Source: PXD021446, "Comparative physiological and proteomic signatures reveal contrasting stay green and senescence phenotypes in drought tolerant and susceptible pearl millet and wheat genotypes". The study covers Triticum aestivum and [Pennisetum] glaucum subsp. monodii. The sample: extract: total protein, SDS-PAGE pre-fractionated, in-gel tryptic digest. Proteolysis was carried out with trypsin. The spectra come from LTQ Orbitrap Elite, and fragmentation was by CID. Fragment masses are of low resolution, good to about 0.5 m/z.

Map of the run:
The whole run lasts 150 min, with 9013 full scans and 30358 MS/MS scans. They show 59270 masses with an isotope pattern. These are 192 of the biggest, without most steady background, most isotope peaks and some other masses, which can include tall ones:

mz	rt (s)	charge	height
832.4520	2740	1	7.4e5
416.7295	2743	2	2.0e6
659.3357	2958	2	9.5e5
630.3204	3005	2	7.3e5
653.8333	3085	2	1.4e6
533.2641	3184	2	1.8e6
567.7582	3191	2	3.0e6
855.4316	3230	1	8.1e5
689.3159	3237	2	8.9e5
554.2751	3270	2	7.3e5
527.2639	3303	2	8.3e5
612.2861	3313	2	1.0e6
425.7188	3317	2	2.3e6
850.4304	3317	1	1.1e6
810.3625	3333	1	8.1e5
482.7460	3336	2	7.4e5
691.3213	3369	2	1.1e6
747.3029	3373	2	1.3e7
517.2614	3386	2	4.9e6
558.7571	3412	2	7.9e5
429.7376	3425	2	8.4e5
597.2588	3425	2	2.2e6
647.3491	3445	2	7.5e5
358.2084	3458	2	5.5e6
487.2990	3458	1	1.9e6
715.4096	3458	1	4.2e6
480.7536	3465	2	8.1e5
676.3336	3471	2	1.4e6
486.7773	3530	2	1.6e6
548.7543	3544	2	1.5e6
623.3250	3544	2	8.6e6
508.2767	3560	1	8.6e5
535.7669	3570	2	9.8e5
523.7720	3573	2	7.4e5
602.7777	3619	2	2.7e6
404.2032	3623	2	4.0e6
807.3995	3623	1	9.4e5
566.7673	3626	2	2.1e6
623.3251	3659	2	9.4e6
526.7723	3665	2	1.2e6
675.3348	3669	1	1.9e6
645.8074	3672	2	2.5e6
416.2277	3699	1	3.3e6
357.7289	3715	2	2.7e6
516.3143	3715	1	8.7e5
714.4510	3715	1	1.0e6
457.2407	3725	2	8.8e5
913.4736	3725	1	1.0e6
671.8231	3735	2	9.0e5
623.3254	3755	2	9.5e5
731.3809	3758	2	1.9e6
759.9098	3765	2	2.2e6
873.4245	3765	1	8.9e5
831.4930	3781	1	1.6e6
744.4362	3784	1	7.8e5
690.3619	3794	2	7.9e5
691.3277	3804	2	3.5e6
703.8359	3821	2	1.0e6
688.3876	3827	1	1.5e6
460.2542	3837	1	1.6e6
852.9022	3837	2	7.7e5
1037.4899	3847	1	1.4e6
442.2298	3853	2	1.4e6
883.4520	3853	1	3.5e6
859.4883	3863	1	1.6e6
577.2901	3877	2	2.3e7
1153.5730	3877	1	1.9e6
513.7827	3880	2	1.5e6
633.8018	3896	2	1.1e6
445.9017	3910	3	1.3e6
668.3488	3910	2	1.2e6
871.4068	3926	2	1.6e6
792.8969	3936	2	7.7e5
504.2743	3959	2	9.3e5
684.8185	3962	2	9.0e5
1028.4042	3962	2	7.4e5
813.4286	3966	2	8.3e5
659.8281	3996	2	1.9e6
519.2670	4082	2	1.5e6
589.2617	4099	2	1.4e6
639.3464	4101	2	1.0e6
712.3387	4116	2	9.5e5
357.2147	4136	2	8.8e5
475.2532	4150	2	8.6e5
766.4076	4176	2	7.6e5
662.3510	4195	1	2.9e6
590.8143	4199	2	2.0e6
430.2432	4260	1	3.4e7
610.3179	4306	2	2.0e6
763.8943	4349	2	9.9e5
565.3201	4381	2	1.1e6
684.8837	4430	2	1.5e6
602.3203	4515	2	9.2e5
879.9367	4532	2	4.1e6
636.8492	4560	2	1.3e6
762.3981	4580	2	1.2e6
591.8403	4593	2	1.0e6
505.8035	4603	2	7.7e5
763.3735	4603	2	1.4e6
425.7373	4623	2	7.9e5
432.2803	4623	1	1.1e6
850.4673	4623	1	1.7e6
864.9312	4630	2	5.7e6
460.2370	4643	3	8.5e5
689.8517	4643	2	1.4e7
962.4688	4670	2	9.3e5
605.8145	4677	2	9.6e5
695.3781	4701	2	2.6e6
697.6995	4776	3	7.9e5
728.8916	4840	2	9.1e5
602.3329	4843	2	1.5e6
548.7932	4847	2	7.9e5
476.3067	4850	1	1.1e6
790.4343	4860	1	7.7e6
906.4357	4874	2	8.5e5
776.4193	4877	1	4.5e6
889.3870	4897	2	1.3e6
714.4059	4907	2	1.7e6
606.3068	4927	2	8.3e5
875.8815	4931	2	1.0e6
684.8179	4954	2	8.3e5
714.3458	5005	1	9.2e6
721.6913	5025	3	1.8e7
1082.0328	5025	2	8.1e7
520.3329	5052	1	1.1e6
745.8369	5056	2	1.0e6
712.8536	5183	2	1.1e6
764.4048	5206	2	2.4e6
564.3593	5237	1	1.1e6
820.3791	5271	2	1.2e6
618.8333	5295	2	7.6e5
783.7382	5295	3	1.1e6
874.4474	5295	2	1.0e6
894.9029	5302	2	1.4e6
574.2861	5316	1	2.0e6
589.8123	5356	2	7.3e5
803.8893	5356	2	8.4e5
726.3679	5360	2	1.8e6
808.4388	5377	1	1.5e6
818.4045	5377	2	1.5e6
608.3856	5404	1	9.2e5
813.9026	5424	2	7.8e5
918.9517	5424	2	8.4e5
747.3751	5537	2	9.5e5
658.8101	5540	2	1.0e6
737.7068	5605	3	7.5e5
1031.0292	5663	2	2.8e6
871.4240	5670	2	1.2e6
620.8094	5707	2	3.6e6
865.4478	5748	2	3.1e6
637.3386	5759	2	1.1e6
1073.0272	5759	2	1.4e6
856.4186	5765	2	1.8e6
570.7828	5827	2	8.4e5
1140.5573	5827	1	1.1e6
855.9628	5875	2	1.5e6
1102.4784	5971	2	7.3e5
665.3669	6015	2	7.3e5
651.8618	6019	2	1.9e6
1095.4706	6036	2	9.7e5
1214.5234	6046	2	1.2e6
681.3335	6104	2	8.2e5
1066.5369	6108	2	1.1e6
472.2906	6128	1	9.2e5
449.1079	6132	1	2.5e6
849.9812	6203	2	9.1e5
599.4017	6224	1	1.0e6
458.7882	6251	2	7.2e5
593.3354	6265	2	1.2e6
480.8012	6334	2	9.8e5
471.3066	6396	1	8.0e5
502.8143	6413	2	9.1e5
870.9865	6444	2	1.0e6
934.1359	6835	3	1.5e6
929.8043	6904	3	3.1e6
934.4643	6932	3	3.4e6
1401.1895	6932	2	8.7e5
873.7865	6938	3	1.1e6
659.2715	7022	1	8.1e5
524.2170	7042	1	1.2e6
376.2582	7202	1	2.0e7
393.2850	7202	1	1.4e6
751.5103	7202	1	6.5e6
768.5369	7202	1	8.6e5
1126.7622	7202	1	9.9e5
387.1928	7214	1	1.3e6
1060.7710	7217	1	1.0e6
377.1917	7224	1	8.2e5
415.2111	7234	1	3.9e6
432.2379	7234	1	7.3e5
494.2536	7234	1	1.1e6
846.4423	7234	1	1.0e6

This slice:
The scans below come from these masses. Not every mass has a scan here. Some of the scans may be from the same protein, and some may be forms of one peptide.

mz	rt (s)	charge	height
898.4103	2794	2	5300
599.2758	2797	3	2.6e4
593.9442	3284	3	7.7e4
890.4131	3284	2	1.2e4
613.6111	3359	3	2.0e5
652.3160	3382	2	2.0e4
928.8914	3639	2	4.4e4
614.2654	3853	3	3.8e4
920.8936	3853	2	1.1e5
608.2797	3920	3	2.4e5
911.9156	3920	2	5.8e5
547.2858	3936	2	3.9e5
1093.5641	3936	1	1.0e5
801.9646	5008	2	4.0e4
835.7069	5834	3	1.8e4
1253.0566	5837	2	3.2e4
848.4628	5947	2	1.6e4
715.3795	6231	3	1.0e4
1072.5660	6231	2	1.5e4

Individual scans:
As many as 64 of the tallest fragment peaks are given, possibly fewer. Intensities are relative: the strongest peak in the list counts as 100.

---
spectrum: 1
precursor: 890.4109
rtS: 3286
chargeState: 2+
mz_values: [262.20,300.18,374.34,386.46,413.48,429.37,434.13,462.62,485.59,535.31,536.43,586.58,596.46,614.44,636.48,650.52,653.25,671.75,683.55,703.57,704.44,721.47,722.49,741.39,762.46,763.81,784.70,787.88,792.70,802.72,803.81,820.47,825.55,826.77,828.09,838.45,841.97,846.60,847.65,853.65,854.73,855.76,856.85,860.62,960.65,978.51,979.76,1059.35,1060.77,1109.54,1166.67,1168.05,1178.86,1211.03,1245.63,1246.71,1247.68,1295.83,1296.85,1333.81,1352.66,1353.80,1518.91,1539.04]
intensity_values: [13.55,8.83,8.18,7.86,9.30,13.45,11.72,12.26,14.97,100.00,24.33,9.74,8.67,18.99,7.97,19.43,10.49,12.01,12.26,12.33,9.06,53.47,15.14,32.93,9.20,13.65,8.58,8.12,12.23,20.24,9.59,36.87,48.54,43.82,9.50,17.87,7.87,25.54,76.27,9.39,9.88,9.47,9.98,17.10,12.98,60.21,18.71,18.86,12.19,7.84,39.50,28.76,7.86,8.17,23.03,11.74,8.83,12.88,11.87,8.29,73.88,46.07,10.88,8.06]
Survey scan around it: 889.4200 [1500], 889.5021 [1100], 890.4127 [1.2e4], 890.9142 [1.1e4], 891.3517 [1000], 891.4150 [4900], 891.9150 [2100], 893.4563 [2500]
Peptide: IGEKGEGMSAVADSGESR
Chance of being right: 99%
Source protein: Uncharacterized protein (LOC123169539, A0A3B6TIH4, Triticum aestivum)
Ion assignments: 262.20 y2 | 300.18 b3 | 374.34 y3-NH3 | 485.59 b5 | 535.31 y5 | 536.43 y5 13C | 596.46 b6-H2O | 614.44 b6 | 650.52 y6 | 653.25 b7-H2O | 721.47 y7 | 722.49 y7 13C | 820.47 y8 | 960.65 b10 | 978.51 y10 | 1109.54 y11 | 1166.67 y12 | 1245.63 b13 | 1246.71 b13 13C | 1295.83 y13 | 1296.85 y13 13C | 1352.66 y14 | 1353.80 y14 13C | 1518.91 b16

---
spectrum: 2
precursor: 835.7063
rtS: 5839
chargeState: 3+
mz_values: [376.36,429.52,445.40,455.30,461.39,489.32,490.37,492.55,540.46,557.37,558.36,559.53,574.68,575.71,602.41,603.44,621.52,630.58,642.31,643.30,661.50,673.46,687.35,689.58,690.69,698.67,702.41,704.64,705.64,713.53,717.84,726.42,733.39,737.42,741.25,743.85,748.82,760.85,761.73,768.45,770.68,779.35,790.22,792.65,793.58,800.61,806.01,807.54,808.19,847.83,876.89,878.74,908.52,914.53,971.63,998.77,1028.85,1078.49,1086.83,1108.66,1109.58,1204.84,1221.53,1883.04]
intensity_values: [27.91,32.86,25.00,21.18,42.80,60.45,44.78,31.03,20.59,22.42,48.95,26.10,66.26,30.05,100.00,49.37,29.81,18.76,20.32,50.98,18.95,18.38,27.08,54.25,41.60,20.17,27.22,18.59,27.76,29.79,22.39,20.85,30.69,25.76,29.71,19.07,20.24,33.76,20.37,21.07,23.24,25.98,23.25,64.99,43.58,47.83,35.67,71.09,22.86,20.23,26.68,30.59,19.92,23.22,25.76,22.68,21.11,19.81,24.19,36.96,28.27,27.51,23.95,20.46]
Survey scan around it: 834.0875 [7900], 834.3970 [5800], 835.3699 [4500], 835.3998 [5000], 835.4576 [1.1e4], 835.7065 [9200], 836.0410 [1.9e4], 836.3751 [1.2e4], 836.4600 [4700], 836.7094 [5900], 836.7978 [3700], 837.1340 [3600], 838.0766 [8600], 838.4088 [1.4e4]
Peptide: EDISSFENGEIYDQADAEGFIR
Chance of being right: 90%
Source protein: argininosuccinate synthase (LOC123054635, A0A3B5Y2C2, Triticum aestivum)
Ion assignments: 445.40 b4 | 492.55 y4 | 602.41 b11-H2O++ | 621.52 y5 | 661.50 b6-H2O | 792.65 y14++ | 807.54 y7 | 878.74 y8 | 998.77 b18-H2O++ | 1108.66 b10 | 1109.58 b10 13C

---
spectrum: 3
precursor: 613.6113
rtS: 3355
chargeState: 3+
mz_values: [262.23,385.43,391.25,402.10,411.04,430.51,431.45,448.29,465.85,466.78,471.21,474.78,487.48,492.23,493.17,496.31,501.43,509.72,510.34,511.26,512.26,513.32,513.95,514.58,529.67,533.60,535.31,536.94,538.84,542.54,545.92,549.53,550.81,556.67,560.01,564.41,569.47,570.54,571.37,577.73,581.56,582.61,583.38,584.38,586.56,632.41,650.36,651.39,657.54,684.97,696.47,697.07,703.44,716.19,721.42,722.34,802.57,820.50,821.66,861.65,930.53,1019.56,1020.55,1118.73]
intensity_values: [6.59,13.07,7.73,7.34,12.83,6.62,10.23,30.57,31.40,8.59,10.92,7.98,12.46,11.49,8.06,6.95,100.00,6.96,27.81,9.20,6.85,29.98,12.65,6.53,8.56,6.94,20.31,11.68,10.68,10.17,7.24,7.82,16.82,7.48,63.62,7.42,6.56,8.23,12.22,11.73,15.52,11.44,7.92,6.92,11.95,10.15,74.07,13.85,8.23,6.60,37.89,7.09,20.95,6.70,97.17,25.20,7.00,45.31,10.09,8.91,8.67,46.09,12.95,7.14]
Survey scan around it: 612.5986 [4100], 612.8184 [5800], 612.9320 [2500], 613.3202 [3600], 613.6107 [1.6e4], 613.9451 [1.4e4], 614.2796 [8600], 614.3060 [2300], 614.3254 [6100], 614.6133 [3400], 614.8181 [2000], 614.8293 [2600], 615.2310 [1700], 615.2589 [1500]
Relative to scan 1, the neutral mass is about 59.00 Da heavier. Shared peaks include scan 1's y2, y5, y6, y7 and y8. Shifted by that mass: that scan's b10 to 1019.56.
Peptide: IGEK(+43.01)GEGM(+15.99)SAVADSGESR
Chance of being right: 60%
Next best: (+43.01)-IGEKGEGM(+15.99)SAVADSGESR (prob. 25%)
Source protein: Uncharacterized protein (LOC123169539, A0A3B6TIH4, Triticum aestivum)
Ion assignments (top candidate): 262.23 y2 | 391.25 y3 | 411.04 y8++ | 431.45 b8++ | 448.29 y4 | 465.85 b9-H2O++ | 471.21 b4 | 474.78 b9++ | 501.43 b10-H2O++ | 510.34 b10++ or b5-H2O | 535.31 y5 | 550.81 b11-H2O++ | 560.01 b11++ | 586.56 b12-H2O++ | 632.41 y6-H2O | 650.36 y6 | 651.39 y6 13C | 657.54 b6 | 684.97 y14++ | 696.47 b14++ or b7-H2O | 703.44 y7-H2O | 721.42 y7 | 722.34 y7 13C | 820.50 y8 | 821.66 y8 13C | 930.53 b9-H2O | 1019.56 b10 | 1020.55 b10 13C | 1118.73 b11

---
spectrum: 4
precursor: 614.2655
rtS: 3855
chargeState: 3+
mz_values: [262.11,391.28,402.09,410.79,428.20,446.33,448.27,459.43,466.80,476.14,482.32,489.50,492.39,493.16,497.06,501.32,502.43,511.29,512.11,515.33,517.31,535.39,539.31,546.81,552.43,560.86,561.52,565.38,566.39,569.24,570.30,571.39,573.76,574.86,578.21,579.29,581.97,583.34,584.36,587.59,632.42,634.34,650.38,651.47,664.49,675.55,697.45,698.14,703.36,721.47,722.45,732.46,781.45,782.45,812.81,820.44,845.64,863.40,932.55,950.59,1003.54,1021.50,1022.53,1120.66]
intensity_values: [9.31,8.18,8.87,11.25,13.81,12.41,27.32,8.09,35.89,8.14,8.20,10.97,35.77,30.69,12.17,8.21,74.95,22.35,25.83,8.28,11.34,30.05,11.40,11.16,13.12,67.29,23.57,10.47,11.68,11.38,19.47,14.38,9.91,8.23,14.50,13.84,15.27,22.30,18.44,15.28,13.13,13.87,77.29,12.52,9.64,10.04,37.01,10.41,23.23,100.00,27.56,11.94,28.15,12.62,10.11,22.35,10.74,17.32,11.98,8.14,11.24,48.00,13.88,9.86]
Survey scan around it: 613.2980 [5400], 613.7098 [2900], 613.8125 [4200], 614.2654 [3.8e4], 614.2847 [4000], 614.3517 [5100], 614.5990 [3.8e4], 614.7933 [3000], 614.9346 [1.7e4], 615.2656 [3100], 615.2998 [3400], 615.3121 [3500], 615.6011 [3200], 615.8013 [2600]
Peptide: MGEK(+43.01)GEGMSAVADSGESR
Chance of being right: 75%
Next best: (+43.01)-MGEKGEGMSAVADSGESR (prob. 15%)
Source protein: a variant or close relative of Uncharacterized protein (LOC123169539, A0A3B6TIH4, Triticum aestivum)
Ion assignments (top candidate): 262.11 y2 | 391.28 y3 | 410.79 y8++ | 446.33 y9++ | 448.27 y4 | 466.80 b9-H2O++ | 502.43 b10-H2O++ | 511.29 b10++ | 517.31 y5-H2O | 535.39 y5 | 560.86 b11++ | 650.38 y6 | 651.47 y6 13C | 697.45 b14++ | 703.36 y7-H2O | 721.47 y7 | 722.45 y7 13C | 732.46 b7 | 781.45 b16-H2O++ | 820.44 y8 | 863.40 b8 | 1021.50 b10 | 1022.53 b10 13C | 1120.66 b11

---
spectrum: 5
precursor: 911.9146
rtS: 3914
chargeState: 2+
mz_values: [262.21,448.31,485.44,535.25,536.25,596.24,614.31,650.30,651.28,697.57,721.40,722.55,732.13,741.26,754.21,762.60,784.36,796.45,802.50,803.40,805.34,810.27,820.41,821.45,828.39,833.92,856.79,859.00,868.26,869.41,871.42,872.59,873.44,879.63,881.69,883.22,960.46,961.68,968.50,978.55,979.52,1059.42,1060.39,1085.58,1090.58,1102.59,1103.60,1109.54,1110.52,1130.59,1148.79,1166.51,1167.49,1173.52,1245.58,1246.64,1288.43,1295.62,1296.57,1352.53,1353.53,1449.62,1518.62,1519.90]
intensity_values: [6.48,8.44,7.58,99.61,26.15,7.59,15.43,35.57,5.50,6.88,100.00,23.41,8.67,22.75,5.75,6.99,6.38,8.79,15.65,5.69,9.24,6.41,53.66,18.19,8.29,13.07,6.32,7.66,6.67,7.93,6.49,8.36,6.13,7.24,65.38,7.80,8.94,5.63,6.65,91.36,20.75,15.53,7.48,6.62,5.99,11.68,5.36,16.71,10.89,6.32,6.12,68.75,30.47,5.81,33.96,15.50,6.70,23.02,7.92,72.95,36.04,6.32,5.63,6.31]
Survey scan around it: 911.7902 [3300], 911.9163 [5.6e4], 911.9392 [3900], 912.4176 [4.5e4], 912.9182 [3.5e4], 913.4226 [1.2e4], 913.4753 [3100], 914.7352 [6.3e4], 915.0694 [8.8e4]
Relative to scan 1, the neutral mass is about 43.01 Da heavier. Recurring here: scan 1's y6, y7, y8, y10, y11, y12, y13 and y14.
Peptide: (+43.01)-IGEKGEGMSAVADSGESR
Chance of being right: 85%
Source protein: Uncharacterized protein (LOC123169539, A0A3B6TIH4, Triticum aestivum)
Ion assignments: 262.21 y2 | 448.31 y4 | 535.25 y5 | 536.25 y5 13C | 650.30 y6 | 651.28 y6 13C | 721.40 y7 | 722.55 y7 13C | 732.13 y15-H2O++ | 741.26 y15++ | 796.45 y16-H2O++ | 802.50 y8-H2O | 805.34 y16++ | 820.41 y8 | 821.45 y8 13C | 828.39 b8-NH3 | 833.92 y17++ | 960.46 y10-H2O | 978.55 y10 | 979.52 y10 13C | 1085.58 b11-NH3 | 1102.59 b11 | 1103.60 b11 13C | 1109.54 y11 | 1110.52 y11 13C | 1166.51 y12 | 1167.49 y12 13C | 1173.52 b12 | 1295.62 y13 | 1296.57 y13 13C | 1352.53 y14 | 1353.53 y14 13C

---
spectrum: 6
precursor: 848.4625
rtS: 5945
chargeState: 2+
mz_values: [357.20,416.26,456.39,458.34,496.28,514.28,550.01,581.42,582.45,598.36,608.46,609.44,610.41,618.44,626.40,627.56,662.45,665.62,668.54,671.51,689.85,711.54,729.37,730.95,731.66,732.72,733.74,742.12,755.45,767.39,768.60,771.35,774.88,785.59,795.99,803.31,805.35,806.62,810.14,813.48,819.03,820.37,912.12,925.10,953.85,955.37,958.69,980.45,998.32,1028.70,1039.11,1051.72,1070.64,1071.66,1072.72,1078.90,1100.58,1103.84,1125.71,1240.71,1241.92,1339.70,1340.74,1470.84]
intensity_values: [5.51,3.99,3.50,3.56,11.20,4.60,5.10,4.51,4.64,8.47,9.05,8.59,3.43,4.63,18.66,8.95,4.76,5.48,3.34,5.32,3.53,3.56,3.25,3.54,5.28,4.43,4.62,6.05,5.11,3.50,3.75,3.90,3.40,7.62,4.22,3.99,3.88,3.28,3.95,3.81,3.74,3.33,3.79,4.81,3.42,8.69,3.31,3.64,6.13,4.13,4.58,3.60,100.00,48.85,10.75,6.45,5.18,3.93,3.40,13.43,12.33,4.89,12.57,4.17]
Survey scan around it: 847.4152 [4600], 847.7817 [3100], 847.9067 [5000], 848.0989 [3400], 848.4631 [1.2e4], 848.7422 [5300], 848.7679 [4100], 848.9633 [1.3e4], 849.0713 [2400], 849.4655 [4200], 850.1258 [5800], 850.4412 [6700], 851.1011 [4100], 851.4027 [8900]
Peptide: NLEVGIPELLENDIK
Chance of being right: 90%
Source protein: Carboxypeptidase (CFC21_032006, A0A9R1EYY8, Triticum aestivum)
Ion assignments: 357.20 b3 | 456.39 b4 | 496.28 b5-NH3 | 598.36 a6 | 608.46 b6-H2O | 618.44 y5 | 626.40 b6 | 627.56 b6 13C | 1070.64 y9 | 1071.66 y9 13C | 1240.71 y11 | 1339.70 y12

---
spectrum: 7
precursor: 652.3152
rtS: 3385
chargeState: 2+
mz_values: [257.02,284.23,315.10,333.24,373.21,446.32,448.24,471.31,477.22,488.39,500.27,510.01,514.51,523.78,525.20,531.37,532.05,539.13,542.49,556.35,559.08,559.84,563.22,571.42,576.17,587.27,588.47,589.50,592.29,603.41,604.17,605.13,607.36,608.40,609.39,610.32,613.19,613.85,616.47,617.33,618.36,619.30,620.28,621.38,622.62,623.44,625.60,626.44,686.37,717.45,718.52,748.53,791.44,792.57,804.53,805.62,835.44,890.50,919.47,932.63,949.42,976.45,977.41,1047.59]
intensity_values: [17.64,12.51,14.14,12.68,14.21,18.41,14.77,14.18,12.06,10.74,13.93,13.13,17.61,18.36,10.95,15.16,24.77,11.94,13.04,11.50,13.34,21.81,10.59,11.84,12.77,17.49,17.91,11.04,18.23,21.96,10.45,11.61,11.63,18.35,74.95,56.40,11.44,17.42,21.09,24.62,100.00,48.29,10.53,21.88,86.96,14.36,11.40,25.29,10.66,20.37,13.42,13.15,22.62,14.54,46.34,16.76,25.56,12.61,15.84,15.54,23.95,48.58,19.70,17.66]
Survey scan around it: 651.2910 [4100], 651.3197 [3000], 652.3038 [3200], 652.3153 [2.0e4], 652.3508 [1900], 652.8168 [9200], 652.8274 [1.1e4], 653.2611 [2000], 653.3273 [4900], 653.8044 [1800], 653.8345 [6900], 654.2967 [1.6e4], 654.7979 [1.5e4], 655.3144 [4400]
Peptide: ANAAGDSVGDSLAR
Chance of being right: 99%
Source protein: Transducin/WD40 repeat-like superfamily protein (CFC21_106410, A0A9R1N9K5, Triticum aestivum)
Ion assignments: 446.32 y4 | 500.27 b6 | 559.84 y12++ | 587.27 b7 | 618.36 y6 | 619.30 y6 13C | 686.37 b8 | 717.45 y7 | 804.53 y8 | 805.62 y8 13C | 919.47 y9 | 976.45 y10 | 977.41 y10 13C | 1047.59 y11

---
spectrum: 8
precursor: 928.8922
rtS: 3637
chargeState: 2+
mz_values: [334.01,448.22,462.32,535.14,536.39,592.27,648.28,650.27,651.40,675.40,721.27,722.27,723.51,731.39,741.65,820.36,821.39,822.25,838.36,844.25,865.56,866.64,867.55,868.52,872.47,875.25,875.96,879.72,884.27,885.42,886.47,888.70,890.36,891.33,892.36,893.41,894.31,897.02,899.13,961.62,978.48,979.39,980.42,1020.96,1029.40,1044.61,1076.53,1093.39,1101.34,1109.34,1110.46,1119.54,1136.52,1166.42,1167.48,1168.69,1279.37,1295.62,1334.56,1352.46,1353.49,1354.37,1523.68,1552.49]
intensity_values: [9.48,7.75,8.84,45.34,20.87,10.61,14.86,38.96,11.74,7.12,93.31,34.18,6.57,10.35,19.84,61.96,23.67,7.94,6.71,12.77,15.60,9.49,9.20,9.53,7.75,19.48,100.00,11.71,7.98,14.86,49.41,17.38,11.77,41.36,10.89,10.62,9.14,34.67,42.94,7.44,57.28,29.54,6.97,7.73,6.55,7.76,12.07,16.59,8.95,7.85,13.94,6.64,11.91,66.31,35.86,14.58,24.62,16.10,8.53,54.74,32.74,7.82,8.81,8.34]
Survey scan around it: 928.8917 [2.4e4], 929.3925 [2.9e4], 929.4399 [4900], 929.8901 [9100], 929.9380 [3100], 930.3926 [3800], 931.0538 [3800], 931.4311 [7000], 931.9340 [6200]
Peptide: M(+15.99)GEK(+43.01)GEGMSAVADSGESR
Chance of being right: 90%
Source protein: a variant or close relative of Uncharacterized protein (LOC123169539, A0A3B6TIH4, Triticum aestivum)
Ion assignments: 334.01 b3 | 448.22 y4 | 535.14 y5 | 648.28 y13++ | 650.27 y6 | 651.40 y6 13C | 721.27 y7 | 722.27 y7 13C | 731.39 b7-NH3 | 820.36 y8 | 821.39 y8 13C | 891.33 y9 | 892.36 y9 13C | 978.48 y10 | 979.39 y10 13C | 1109.34 y11 | 1119.54 b11-NH3 | 1136.52 b11 | 1166.42 y12 | 1167.48 y12 13C | 1295.62 y13 | 1334.56 y14-H2O | 1352.46 y14 | 1353.49 y14 13C | 1523.68 y15

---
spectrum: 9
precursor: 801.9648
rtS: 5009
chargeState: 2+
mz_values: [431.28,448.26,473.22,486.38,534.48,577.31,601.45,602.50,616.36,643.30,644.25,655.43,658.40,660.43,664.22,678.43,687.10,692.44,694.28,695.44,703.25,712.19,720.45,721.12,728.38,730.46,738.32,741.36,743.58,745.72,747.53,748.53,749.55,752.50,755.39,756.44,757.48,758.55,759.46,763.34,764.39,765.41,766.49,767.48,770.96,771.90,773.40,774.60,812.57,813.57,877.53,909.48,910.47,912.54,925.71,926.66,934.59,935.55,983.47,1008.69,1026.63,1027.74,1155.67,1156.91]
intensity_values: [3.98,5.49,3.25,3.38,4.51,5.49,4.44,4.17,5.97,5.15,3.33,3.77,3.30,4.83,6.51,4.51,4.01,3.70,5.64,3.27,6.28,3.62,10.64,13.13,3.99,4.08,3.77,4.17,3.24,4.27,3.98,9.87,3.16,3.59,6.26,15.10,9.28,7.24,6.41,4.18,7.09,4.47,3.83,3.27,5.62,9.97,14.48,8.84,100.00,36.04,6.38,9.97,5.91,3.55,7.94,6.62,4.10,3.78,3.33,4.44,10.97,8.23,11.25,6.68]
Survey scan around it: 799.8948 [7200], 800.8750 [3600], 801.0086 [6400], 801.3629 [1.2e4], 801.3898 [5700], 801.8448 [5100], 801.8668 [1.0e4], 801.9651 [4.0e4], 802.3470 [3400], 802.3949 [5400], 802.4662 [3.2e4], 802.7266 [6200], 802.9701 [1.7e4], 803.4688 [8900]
Peptide: LYK(+43.01)ETIPVTQLVR
Chance of being right: 80%
Next best: (+43.01)-LYKETIPVTQLVR (prob. 5%)
Source protein: Proteasome subunit alpha type (CFC21_042134, A0A9R1FKU5, Triticum aestivum)
Ion assignments (top candidate): 431.28 b3-NH3 | 448.26 b3 | 577.31 b4 | 616.36 y5 | 660.43 b5-H2O | 678.43 b5 | 773.40 b6-H2O | 774.60 b6-H2O 13C | 812.57 y7 | 813.57 y7 13C | 1008.69 y9-H2O | 1026.63 y9 | 1027.74 y9 13C | 1155.67 y10

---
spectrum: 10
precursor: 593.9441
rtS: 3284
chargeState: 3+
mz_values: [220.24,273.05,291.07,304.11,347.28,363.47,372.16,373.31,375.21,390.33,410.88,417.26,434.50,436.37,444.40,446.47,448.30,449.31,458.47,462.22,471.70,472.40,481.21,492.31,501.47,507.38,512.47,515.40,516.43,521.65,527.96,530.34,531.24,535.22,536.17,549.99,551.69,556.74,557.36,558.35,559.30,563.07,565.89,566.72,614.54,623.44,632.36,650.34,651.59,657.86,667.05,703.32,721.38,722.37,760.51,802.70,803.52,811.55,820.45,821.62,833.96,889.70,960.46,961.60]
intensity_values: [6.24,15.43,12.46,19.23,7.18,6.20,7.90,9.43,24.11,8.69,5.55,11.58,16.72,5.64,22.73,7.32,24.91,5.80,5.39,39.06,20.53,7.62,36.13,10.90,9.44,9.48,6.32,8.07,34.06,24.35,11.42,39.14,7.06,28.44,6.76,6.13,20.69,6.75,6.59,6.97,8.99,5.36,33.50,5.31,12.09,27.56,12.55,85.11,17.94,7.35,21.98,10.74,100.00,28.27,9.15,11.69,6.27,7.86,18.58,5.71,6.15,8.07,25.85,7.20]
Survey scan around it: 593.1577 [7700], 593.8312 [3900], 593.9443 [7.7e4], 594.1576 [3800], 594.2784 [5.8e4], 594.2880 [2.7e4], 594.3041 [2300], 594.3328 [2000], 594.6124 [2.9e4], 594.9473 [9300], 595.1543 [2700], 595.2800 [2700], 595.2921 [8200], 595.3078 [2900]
The same neutral mass as scan 1, at another charge and at about the same time. Recurring here: scan 1's b10, y5, y6, y7 and y8.
Peptide: IGEKGEGMSAVADSGESR
Chance of being right: 99%
Source protein: Uncharacterized protein (LOC123169539, A0A3B6TIH4, Triticum aestivum)
Ion assignments: 410.88 y8++ | 436.37 b9-H2O++ | 446.47 y9++ | 448.30 y4 | 449.31 y4 13C | 481.21 b10++ | 530.34 b11++ | 535.22 y5 | 536.17 y5 13C | 565.89 b12++ | 614.54 b13-H2O++ or b6 | 623.44 b13++ | 632.36 y6-H2O | 650.34 y6 | 657.86 b14-H2O++ | 667.05 b14++ | 703.32 y7-H2O | 721.38 y7 | 722.37 y7 13C | 820.45 y8 | 821.62 y8 13C | 833.96 y17++ | 960.46 b10 | 961.60 b10 13C

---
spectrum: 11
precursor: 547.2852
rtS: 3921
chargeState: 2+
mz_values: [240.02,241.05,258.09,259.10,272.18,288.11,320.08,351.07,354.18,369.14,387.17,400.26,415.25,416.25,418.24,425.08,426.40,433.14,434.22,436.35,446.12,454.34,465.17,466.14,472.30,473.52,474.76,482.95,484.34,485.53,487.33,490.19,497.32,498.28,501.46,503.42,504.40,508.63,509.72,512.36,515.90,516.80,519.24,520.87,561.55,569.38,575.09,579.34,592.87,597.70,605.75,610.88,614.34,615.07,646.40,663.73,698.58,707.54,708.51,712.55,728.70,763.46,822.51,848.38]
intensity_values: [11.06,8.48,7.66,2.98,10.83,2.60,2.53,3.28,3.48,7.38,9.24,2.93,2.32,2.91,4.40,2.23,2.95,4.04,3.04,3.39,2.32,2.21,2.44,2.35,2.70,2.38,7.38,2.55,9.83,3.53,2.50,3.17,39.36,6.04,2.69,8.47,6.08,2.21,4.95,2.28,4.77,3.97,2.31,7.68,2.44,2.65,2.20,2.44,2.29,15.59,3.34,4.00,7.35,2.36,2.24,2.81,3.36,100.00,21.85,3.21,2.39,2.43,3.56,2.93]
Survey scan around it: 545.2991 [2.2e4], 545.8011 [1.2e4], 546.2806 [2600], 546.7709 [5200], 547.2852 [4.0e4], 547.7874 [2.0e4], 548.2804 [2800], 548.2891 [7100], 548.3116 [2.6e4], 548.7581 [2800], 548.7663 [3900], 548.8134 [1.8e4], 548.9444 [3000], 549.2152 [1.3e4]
Peptide: (+42.01)-SEQPLPQPR
Chance of being right: 99%
Source protein: Uncharacterized protein (LOC123169539, A0A3B6TIH4, Triticum aestivum)
Ion assignments: 272.18 y2 | 369.14 b3-H2O | 387.17 b3 | 400.26 y3 | 484.34 b4 | 485.53 b4 13C | 497.32 y4 | 498.28 y4 13C | 579.34 b5-H2O | 707.54 y6 | 708.51 y6 13C | 822.51 b7

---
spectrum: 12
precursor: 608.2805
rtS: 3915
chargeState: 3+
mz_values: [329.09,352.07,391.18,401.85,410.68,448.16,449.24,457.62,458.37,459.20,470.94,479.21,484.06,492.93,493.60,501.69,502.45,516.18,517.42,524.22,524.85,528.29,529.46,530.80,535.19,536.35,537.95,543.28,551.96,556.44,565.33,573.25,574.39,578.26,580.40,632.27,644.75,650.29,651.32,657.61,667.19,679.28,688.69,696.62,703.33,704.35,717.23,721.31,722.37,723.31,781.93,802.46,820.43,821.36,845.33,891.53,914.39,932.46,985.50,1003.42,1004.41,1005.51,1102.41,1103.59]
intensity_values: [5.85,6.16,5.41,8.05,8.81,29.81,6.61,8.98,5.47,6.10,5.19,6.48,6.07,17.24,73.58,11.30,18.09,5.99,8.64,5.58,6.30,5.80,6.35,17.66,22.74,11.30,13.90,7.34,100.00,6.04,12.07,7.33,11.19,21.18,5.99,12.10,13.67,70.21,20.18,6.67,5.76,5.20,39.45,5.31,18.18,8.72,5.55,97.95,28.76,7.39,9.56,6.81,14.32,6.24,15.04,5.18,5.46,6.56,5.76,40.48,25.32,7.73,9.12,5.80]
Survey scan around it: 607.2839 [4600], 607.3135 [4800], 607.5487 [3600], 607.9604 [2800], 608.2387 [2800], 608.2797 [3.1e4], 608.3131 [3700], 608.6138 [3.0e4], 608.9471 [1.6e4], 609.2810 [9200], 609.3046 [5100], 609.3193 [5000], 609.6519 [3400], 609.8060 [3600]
The same neutral mass as scan 5, in a different charge state and at about the same time. A modification may sit on another residue here, which would move the fragments between the two sites. The peaks in common include that scan's b11, y4, y5, y6, y7 and y8.
Peptide: IGEK(+43.01)GEGMSAVADSGESR
Chance of being right: 65%
Next best: (+43.01)-IGEKGEGMSAVADSGESR (prob. 15%)
Source protein: Uncharacterized protein (LOC123169539, A0A3B6TIH4, Triticum aestivum)
Ion assignments (top candidate): 329.09 b6++ | 391.18 y3 | 410.68 y8++ | 448.16 y4 | 449.24 y4 13C | 502.45 b10++ | 528.29 b5 | 535.19 y5 | 551.96 b11++ | 578.26 b12-H2O++ | 632.27 y6-H2O | 644.75 b13++ | 650.29 y6 | 651.32 y6 13C | 679.28 b14-H2O++ | 688.69 b14++ | 703.33 y7-H2O | 704.35 y7-H2O 13C | 721.31 y7 | 722.37 y7 13C | 820.43 y8 | 821.36 y8 13C | 845.33 b8 | 891.53 y9 | 914.39 b9-H2O | 932.46 b9 | 1003.42 b10 | 1004.41 b10 13C | 1102.41 b11 | 1103.59 b11 13C

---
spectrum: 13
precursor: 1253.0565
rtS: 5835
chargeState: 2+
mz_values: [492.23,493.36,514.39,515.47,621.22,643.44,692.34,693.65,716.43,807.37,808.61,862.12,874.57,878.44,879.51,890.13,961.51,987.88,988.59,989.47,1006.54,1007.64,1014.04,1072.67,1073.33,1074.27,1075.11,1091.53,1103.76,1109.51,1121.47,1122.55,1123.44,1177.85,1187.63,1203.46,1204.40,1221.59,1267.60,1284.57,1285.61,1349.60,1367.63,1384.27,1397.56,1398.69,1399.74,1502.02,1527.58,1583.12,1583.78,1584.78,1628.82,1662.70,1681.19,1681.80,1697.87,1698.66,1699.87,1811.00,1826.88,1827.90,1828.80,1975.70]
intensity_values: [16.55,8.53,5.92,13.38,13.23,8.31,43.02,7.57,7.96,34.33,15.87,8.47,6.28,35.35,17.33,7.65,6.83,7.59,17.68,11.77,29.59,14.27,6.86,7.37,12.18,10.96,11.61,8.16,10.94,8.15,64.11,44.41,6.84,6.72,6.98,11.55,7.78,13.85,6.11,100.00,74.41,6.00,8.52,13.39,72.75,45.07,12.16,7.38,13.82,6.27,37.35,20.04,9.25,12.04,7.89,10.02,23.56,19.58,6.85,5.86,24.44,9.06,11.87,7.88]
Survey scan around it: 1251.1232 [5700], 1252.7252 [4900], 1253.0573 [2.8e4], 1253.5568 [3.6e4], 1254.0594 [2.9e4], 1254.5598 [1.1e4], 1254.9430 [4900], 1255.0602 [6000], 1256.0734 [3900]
The same neutral mass as scan 2, at another charge and at about the same time. Shared peaks include scan 2's y4, y5, y7 and y8.
Peptide: EDISSFENGEIYDQADAEGFIR
Chance of being right: 99%
Source protein: argininosuccinate synthase (LOC123054635, A0A3B5Y2C2, Triticum aestivum)
Ion assignments: 492.23 y4 | 514.39 b5-H2O | 621.22 y5 | 692.34 y6 | 807.37 y7 | 878.44 y8 | 879.51 y8 13C | 961.51 b9-H2O | 988.59 y9-H2O | 1006.54 y9 | 1007.64 y9 13C | 1091.53 b10-NH3 | 1121.47 y10 | 1122.55 y10 13C | 1203.46 b11-H2O | 1221.59 b11 | 1267.60 y11-NH3 | 1284.57 y11 | 1285.61 y11 13C | 1367.63 b12-NH3 | 1397.56 y12 | 1398.69 y12 13C | 1583.78 y14 | 1584.78 y14 13C | 1681.80 b15-NH3 | 1697.87 y15 | 1826.88 y16 | 1827.90 y16 13C

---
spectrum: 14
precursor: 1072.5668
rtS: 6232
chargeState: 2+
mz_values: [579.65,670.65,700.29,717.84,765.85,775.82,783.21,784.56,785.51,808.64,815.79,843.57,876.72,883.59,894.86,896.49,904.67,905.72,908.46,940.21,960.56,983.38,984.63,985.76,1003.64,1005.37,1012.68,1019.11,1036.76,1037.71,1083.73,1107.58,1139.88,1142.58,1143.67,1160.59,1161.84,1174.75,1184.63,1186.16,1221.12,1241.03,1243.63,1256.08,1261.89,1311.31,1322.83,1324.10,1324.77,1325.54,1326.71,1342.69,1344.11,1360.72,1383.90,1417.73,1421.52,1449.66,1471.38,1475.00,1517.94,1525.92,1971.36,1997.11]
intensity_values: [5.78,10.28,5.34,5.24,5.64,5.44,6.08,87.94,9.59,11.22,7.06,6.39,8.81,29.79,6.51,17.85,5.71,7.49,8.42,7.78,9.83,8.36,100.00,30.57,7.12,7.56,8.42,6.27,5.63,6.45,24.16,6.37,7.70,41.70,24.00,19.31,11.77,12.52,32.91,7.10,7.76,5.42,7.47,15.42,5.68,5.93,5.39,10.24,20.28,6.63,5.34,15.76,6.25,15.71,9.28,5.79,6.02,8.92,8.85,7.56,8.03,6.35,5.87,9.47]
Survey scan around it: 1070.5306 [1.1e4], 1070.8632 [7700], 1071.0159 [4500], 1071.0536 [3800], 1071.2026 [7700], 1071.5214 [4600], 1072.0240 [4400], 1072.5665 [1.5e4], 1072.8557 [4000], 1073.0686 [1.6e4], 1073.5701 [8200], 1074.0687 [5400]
Peptide: DDVPVEYAATVTVNPLTALR
Chance of being right: 90%
Source protein: Enoyl-[acyl-carrier-protein] reductase, mitochondrial (LOC123124628, A0A3B6MPT1, Triticum aestivum)
Ion assignments: 670.65 y6 | 784.56 y7 | 785.51 y7 13C | 883.59 y8 | 908.46 y17++ | 960.56 b9 | 984.63 y9 | 985.76 y9 13C | 1083.73 y10 | 1142.58 b11-H2O | 1143.67 b11-H2O 13C | 1160.59 b11 | 1184.63 y11 | 1243.63 b12-H2O | 1342.69 b13-H2O | 1360.72 b13

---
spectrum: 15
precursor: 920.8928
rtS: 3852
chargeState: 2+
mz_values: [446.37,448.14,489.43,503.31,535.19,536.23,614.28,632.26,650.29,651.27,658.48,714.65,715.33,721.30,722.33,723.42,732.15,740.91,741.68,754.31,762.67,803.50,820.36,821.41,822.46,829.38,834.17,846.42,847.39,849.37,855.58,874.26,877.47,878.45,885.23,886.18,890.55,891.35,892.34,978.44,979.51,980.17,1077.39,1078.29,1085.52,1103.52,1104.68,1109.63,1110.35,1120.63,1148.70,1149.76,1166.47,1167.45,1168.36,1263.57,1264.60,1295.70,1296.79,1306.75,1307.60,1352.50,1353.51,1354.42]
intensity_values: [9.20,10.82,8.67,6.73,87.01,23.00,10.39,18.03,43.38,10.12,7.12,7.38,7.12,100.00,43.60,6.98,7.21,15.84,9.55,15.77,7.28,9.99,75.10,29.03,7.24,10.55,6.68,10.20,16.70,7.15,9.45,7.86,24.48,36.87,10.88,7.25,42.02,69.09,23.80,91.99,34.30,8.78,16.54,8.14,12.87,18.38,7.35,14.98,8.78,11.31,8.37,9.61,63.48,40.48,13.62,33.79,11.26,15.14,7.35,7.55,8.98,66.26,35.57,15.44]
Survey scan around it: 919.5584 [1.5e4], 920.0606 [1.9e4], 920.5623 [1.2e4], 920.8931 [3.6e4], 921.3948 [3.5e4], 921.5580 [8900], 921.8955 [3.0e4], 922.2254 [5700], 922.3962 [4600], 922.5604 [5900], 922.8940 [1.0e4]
Relative to scan 8, the neutral mass is about 16.00 Da lighter. The peaks in common include scan 8's y5, y6, y7, y8, y9, y10, y12 and y14.
Peptide: MGEK(+43.01)GEGMSAVADSGESR
Chance of being right: 55%
Next best: (+43.01)-MGEKGEGMSAVADSGESR (prob. 30%)
Source protein: a variant or close relative of Uncharacterized protein (LOC123169539, A0A3B6TIH4, Triticum aestivum)
Ion assignments (top candidate): 446.37 y9++ | 448.14 y4 | 535.19 y5 | 536.23 y5 13C | 632.26 y6-H2O | 650.29 y6 | 651.27 y6 13C | 715.33 b7-NH3 | 721.30 y7 | 722.33 y7 13C | 732.15 b7 | 820.36 y8 | 821.41 y8 13C | 846.42 b8-NH3 or y17-H2O++ | 855.58 y17++ | 874.26 y9-NH3 | 891.35 y9 | 892.34 y9 13C | 978.44 y10 | 979.51 y10 13C | 1103.52 b11-NH3 | 1104.68 b11-NH3 13C | 1166.47 y12 | 1167.45 y12 13C | 1352.50 y14 | 1353.51 y14 13C

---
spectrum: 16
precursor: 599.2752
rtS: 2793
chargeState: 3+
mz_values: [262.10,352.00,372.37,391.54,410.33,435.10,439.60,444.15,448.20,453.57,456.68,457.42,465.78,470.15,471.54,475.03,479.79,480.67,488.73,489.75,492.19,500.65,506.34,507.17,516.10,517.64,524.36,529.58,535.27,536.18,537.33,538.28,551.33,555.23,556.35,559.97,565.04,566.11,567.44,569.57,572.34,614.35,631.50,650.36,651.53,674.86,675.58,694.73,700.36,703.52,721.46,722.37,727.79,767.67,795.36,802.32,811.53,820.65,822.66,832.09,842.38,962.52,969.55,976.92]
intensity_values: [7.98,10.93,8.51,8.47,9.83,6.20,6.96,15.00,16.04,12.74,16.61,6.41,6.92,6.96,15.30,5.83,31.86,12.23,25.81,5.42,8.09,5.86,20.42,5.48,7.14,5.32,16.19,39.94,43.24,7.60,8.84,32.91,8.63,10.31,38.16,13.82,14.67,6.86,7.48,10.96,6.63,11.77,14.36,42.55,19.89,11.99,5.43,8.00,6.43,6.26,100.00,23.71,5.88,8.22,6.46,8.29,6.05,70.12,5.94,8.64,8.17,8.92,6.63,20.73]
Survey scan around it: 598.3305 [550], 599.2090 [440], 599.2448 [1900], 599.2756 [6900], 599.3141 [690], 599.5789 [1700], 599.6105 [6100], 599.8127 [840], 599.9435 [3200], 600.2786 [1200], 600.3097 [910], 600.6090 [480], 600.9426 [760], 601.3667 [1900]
Relative to scan 10, this peptide measures about 15.99 Da heavier. Recurring here: scan 10's y4, y5, y6, y7 and y8. Moved by the same mass, divided by the ion's charge: that scan's b10++ to 488.73, b11++ to 538.28, b13++ to 631.50, b14++ to 674.86.
Peptide: IGEKGEGM(+15.99)SAVADSGESR
Chance of being right: 99%
Source protein: Uncharacterized protein (LOC123169539, A0A3B6TIH4, Triticum aestivum)
Ion assignments: 262.10 y2 | 448.20 y4 | 453.57 b9++ | 479.79 b10-H2O++ | 488.73 b10++ | 529.58 b11-H2O++ | 535.27 y5 | 536.18 y5 13C | 538.28 b11++ | 565.04 b12-H2O++ | 614.35 b6 | 631.50 b13++ | 650.36 y6 | 651.53 y6 13C | 674.86 b14++ | 721.46 y7 | 722.37 y7 13C | 811.53 b17++ | 820.65 y8

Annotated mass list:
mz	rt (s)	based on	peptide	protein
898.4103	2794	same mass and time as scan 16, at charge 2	IGEKGEGM(+15.99)SAVADSGESR	Uncharacterized protein (A0A3B6TIH4)
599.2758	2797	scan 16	IGEKGEGM(+15.99)SAVADSGESR	Uncharacterized protein (A0A3B6TIH4)
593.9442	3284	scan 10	IGEKGEGMSAVADSGESR	Uncharacterized protein (A0A3B6TIH4)
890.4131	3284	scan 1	IGEKGEGMSAVADSGESR	Uncharacterized protein (A0A3B6TIH4)
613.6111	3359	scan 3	IGEK(+43.01)GEGM(+15.99)SAVADSGESR (site uncertain)	Uncharacterized protein (A0A3B6TIH4)
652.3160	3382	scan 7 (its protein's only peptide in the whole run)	ANAAGDSVGDSLAR	Transducin/WD40 repeat-like superfamily protein (A0A9R1N9K5) (rests on one peptide)
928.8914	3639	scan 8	M(+15.99)GEK(+43.01)GEGMSAVADSGESR	a variant or close relative of Uncharacterized protein (A0A3B6TIH4)
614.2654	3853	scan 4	MGEK(+43.01)GEGMSAVADSGESR (site uncertain)	a variant or close relative of Uncharacterized protein (A0A3B6TIH4)
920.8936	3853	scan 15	MGEK(+43.01)GEGMSAVADSGESR (site uncertain)	a variant or close relative of Uncharacterized protein (A0A3B6TIH4)
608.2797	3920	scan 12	IGEK(+43.01)GEGMSAVADSGESR (site uncertain)	Uncharacterized protein (A0A3B6TIH4)
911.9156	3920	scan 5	(+43.01)-IGEKGEGMSAVADSGESR	Uncharacterized protein (A0A3B6TIH4)
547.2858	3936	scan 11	(+42.01)-SEQPLPQPR	Uncharacterized protein (A0A3B6TIH4)
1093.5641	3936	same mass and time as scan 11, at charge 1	(+42.01)-SEQPLPQPR	Uncharacterized protein (A0A3B6TIH4)
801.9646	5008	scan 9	LYK(+43.01)ETIPVTQLVR (site uncertain)	Proteasome subunit alpha type (A0A9R1FKU5)
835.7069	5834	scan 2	EDISSFENGEIYDQADAEGFIR	argininosuccinate synthase (A0A3B5Y2C2)
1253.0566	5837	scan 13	EDISSFENGEIYDQADAEGFIR	argininosuccinate synthase (A0A3B5Y2C2)
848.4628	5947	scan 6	NLEVGIPELLENDIK	Carboxypeptidase (A0A9R1EYY8)
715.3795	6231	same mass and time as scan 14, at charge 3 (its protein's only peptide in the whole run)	DDVPVEYAATVTVNPLTALR	Enoyl-[acyl-carrier-protein] reductase, mitochondrial (A0A3B6MPT1) (rests on one peptide)
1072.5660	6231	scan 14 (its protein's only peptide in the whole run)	DDVPVEYAATVTVNPLTALR	Enoyl-[acyl-carrier-protein] reductase, mitochondrial (A0A3B6MPT1) (rests on one peptide)

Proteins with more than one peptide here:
- Scans 1, 3, 4, 5, 8, 10, 11, 12, 15 and 16: 3 peptides of Uncharacterized protein (LOC123169539, A0A3B6TIH4, Triticum aestivum) or of its close relatives.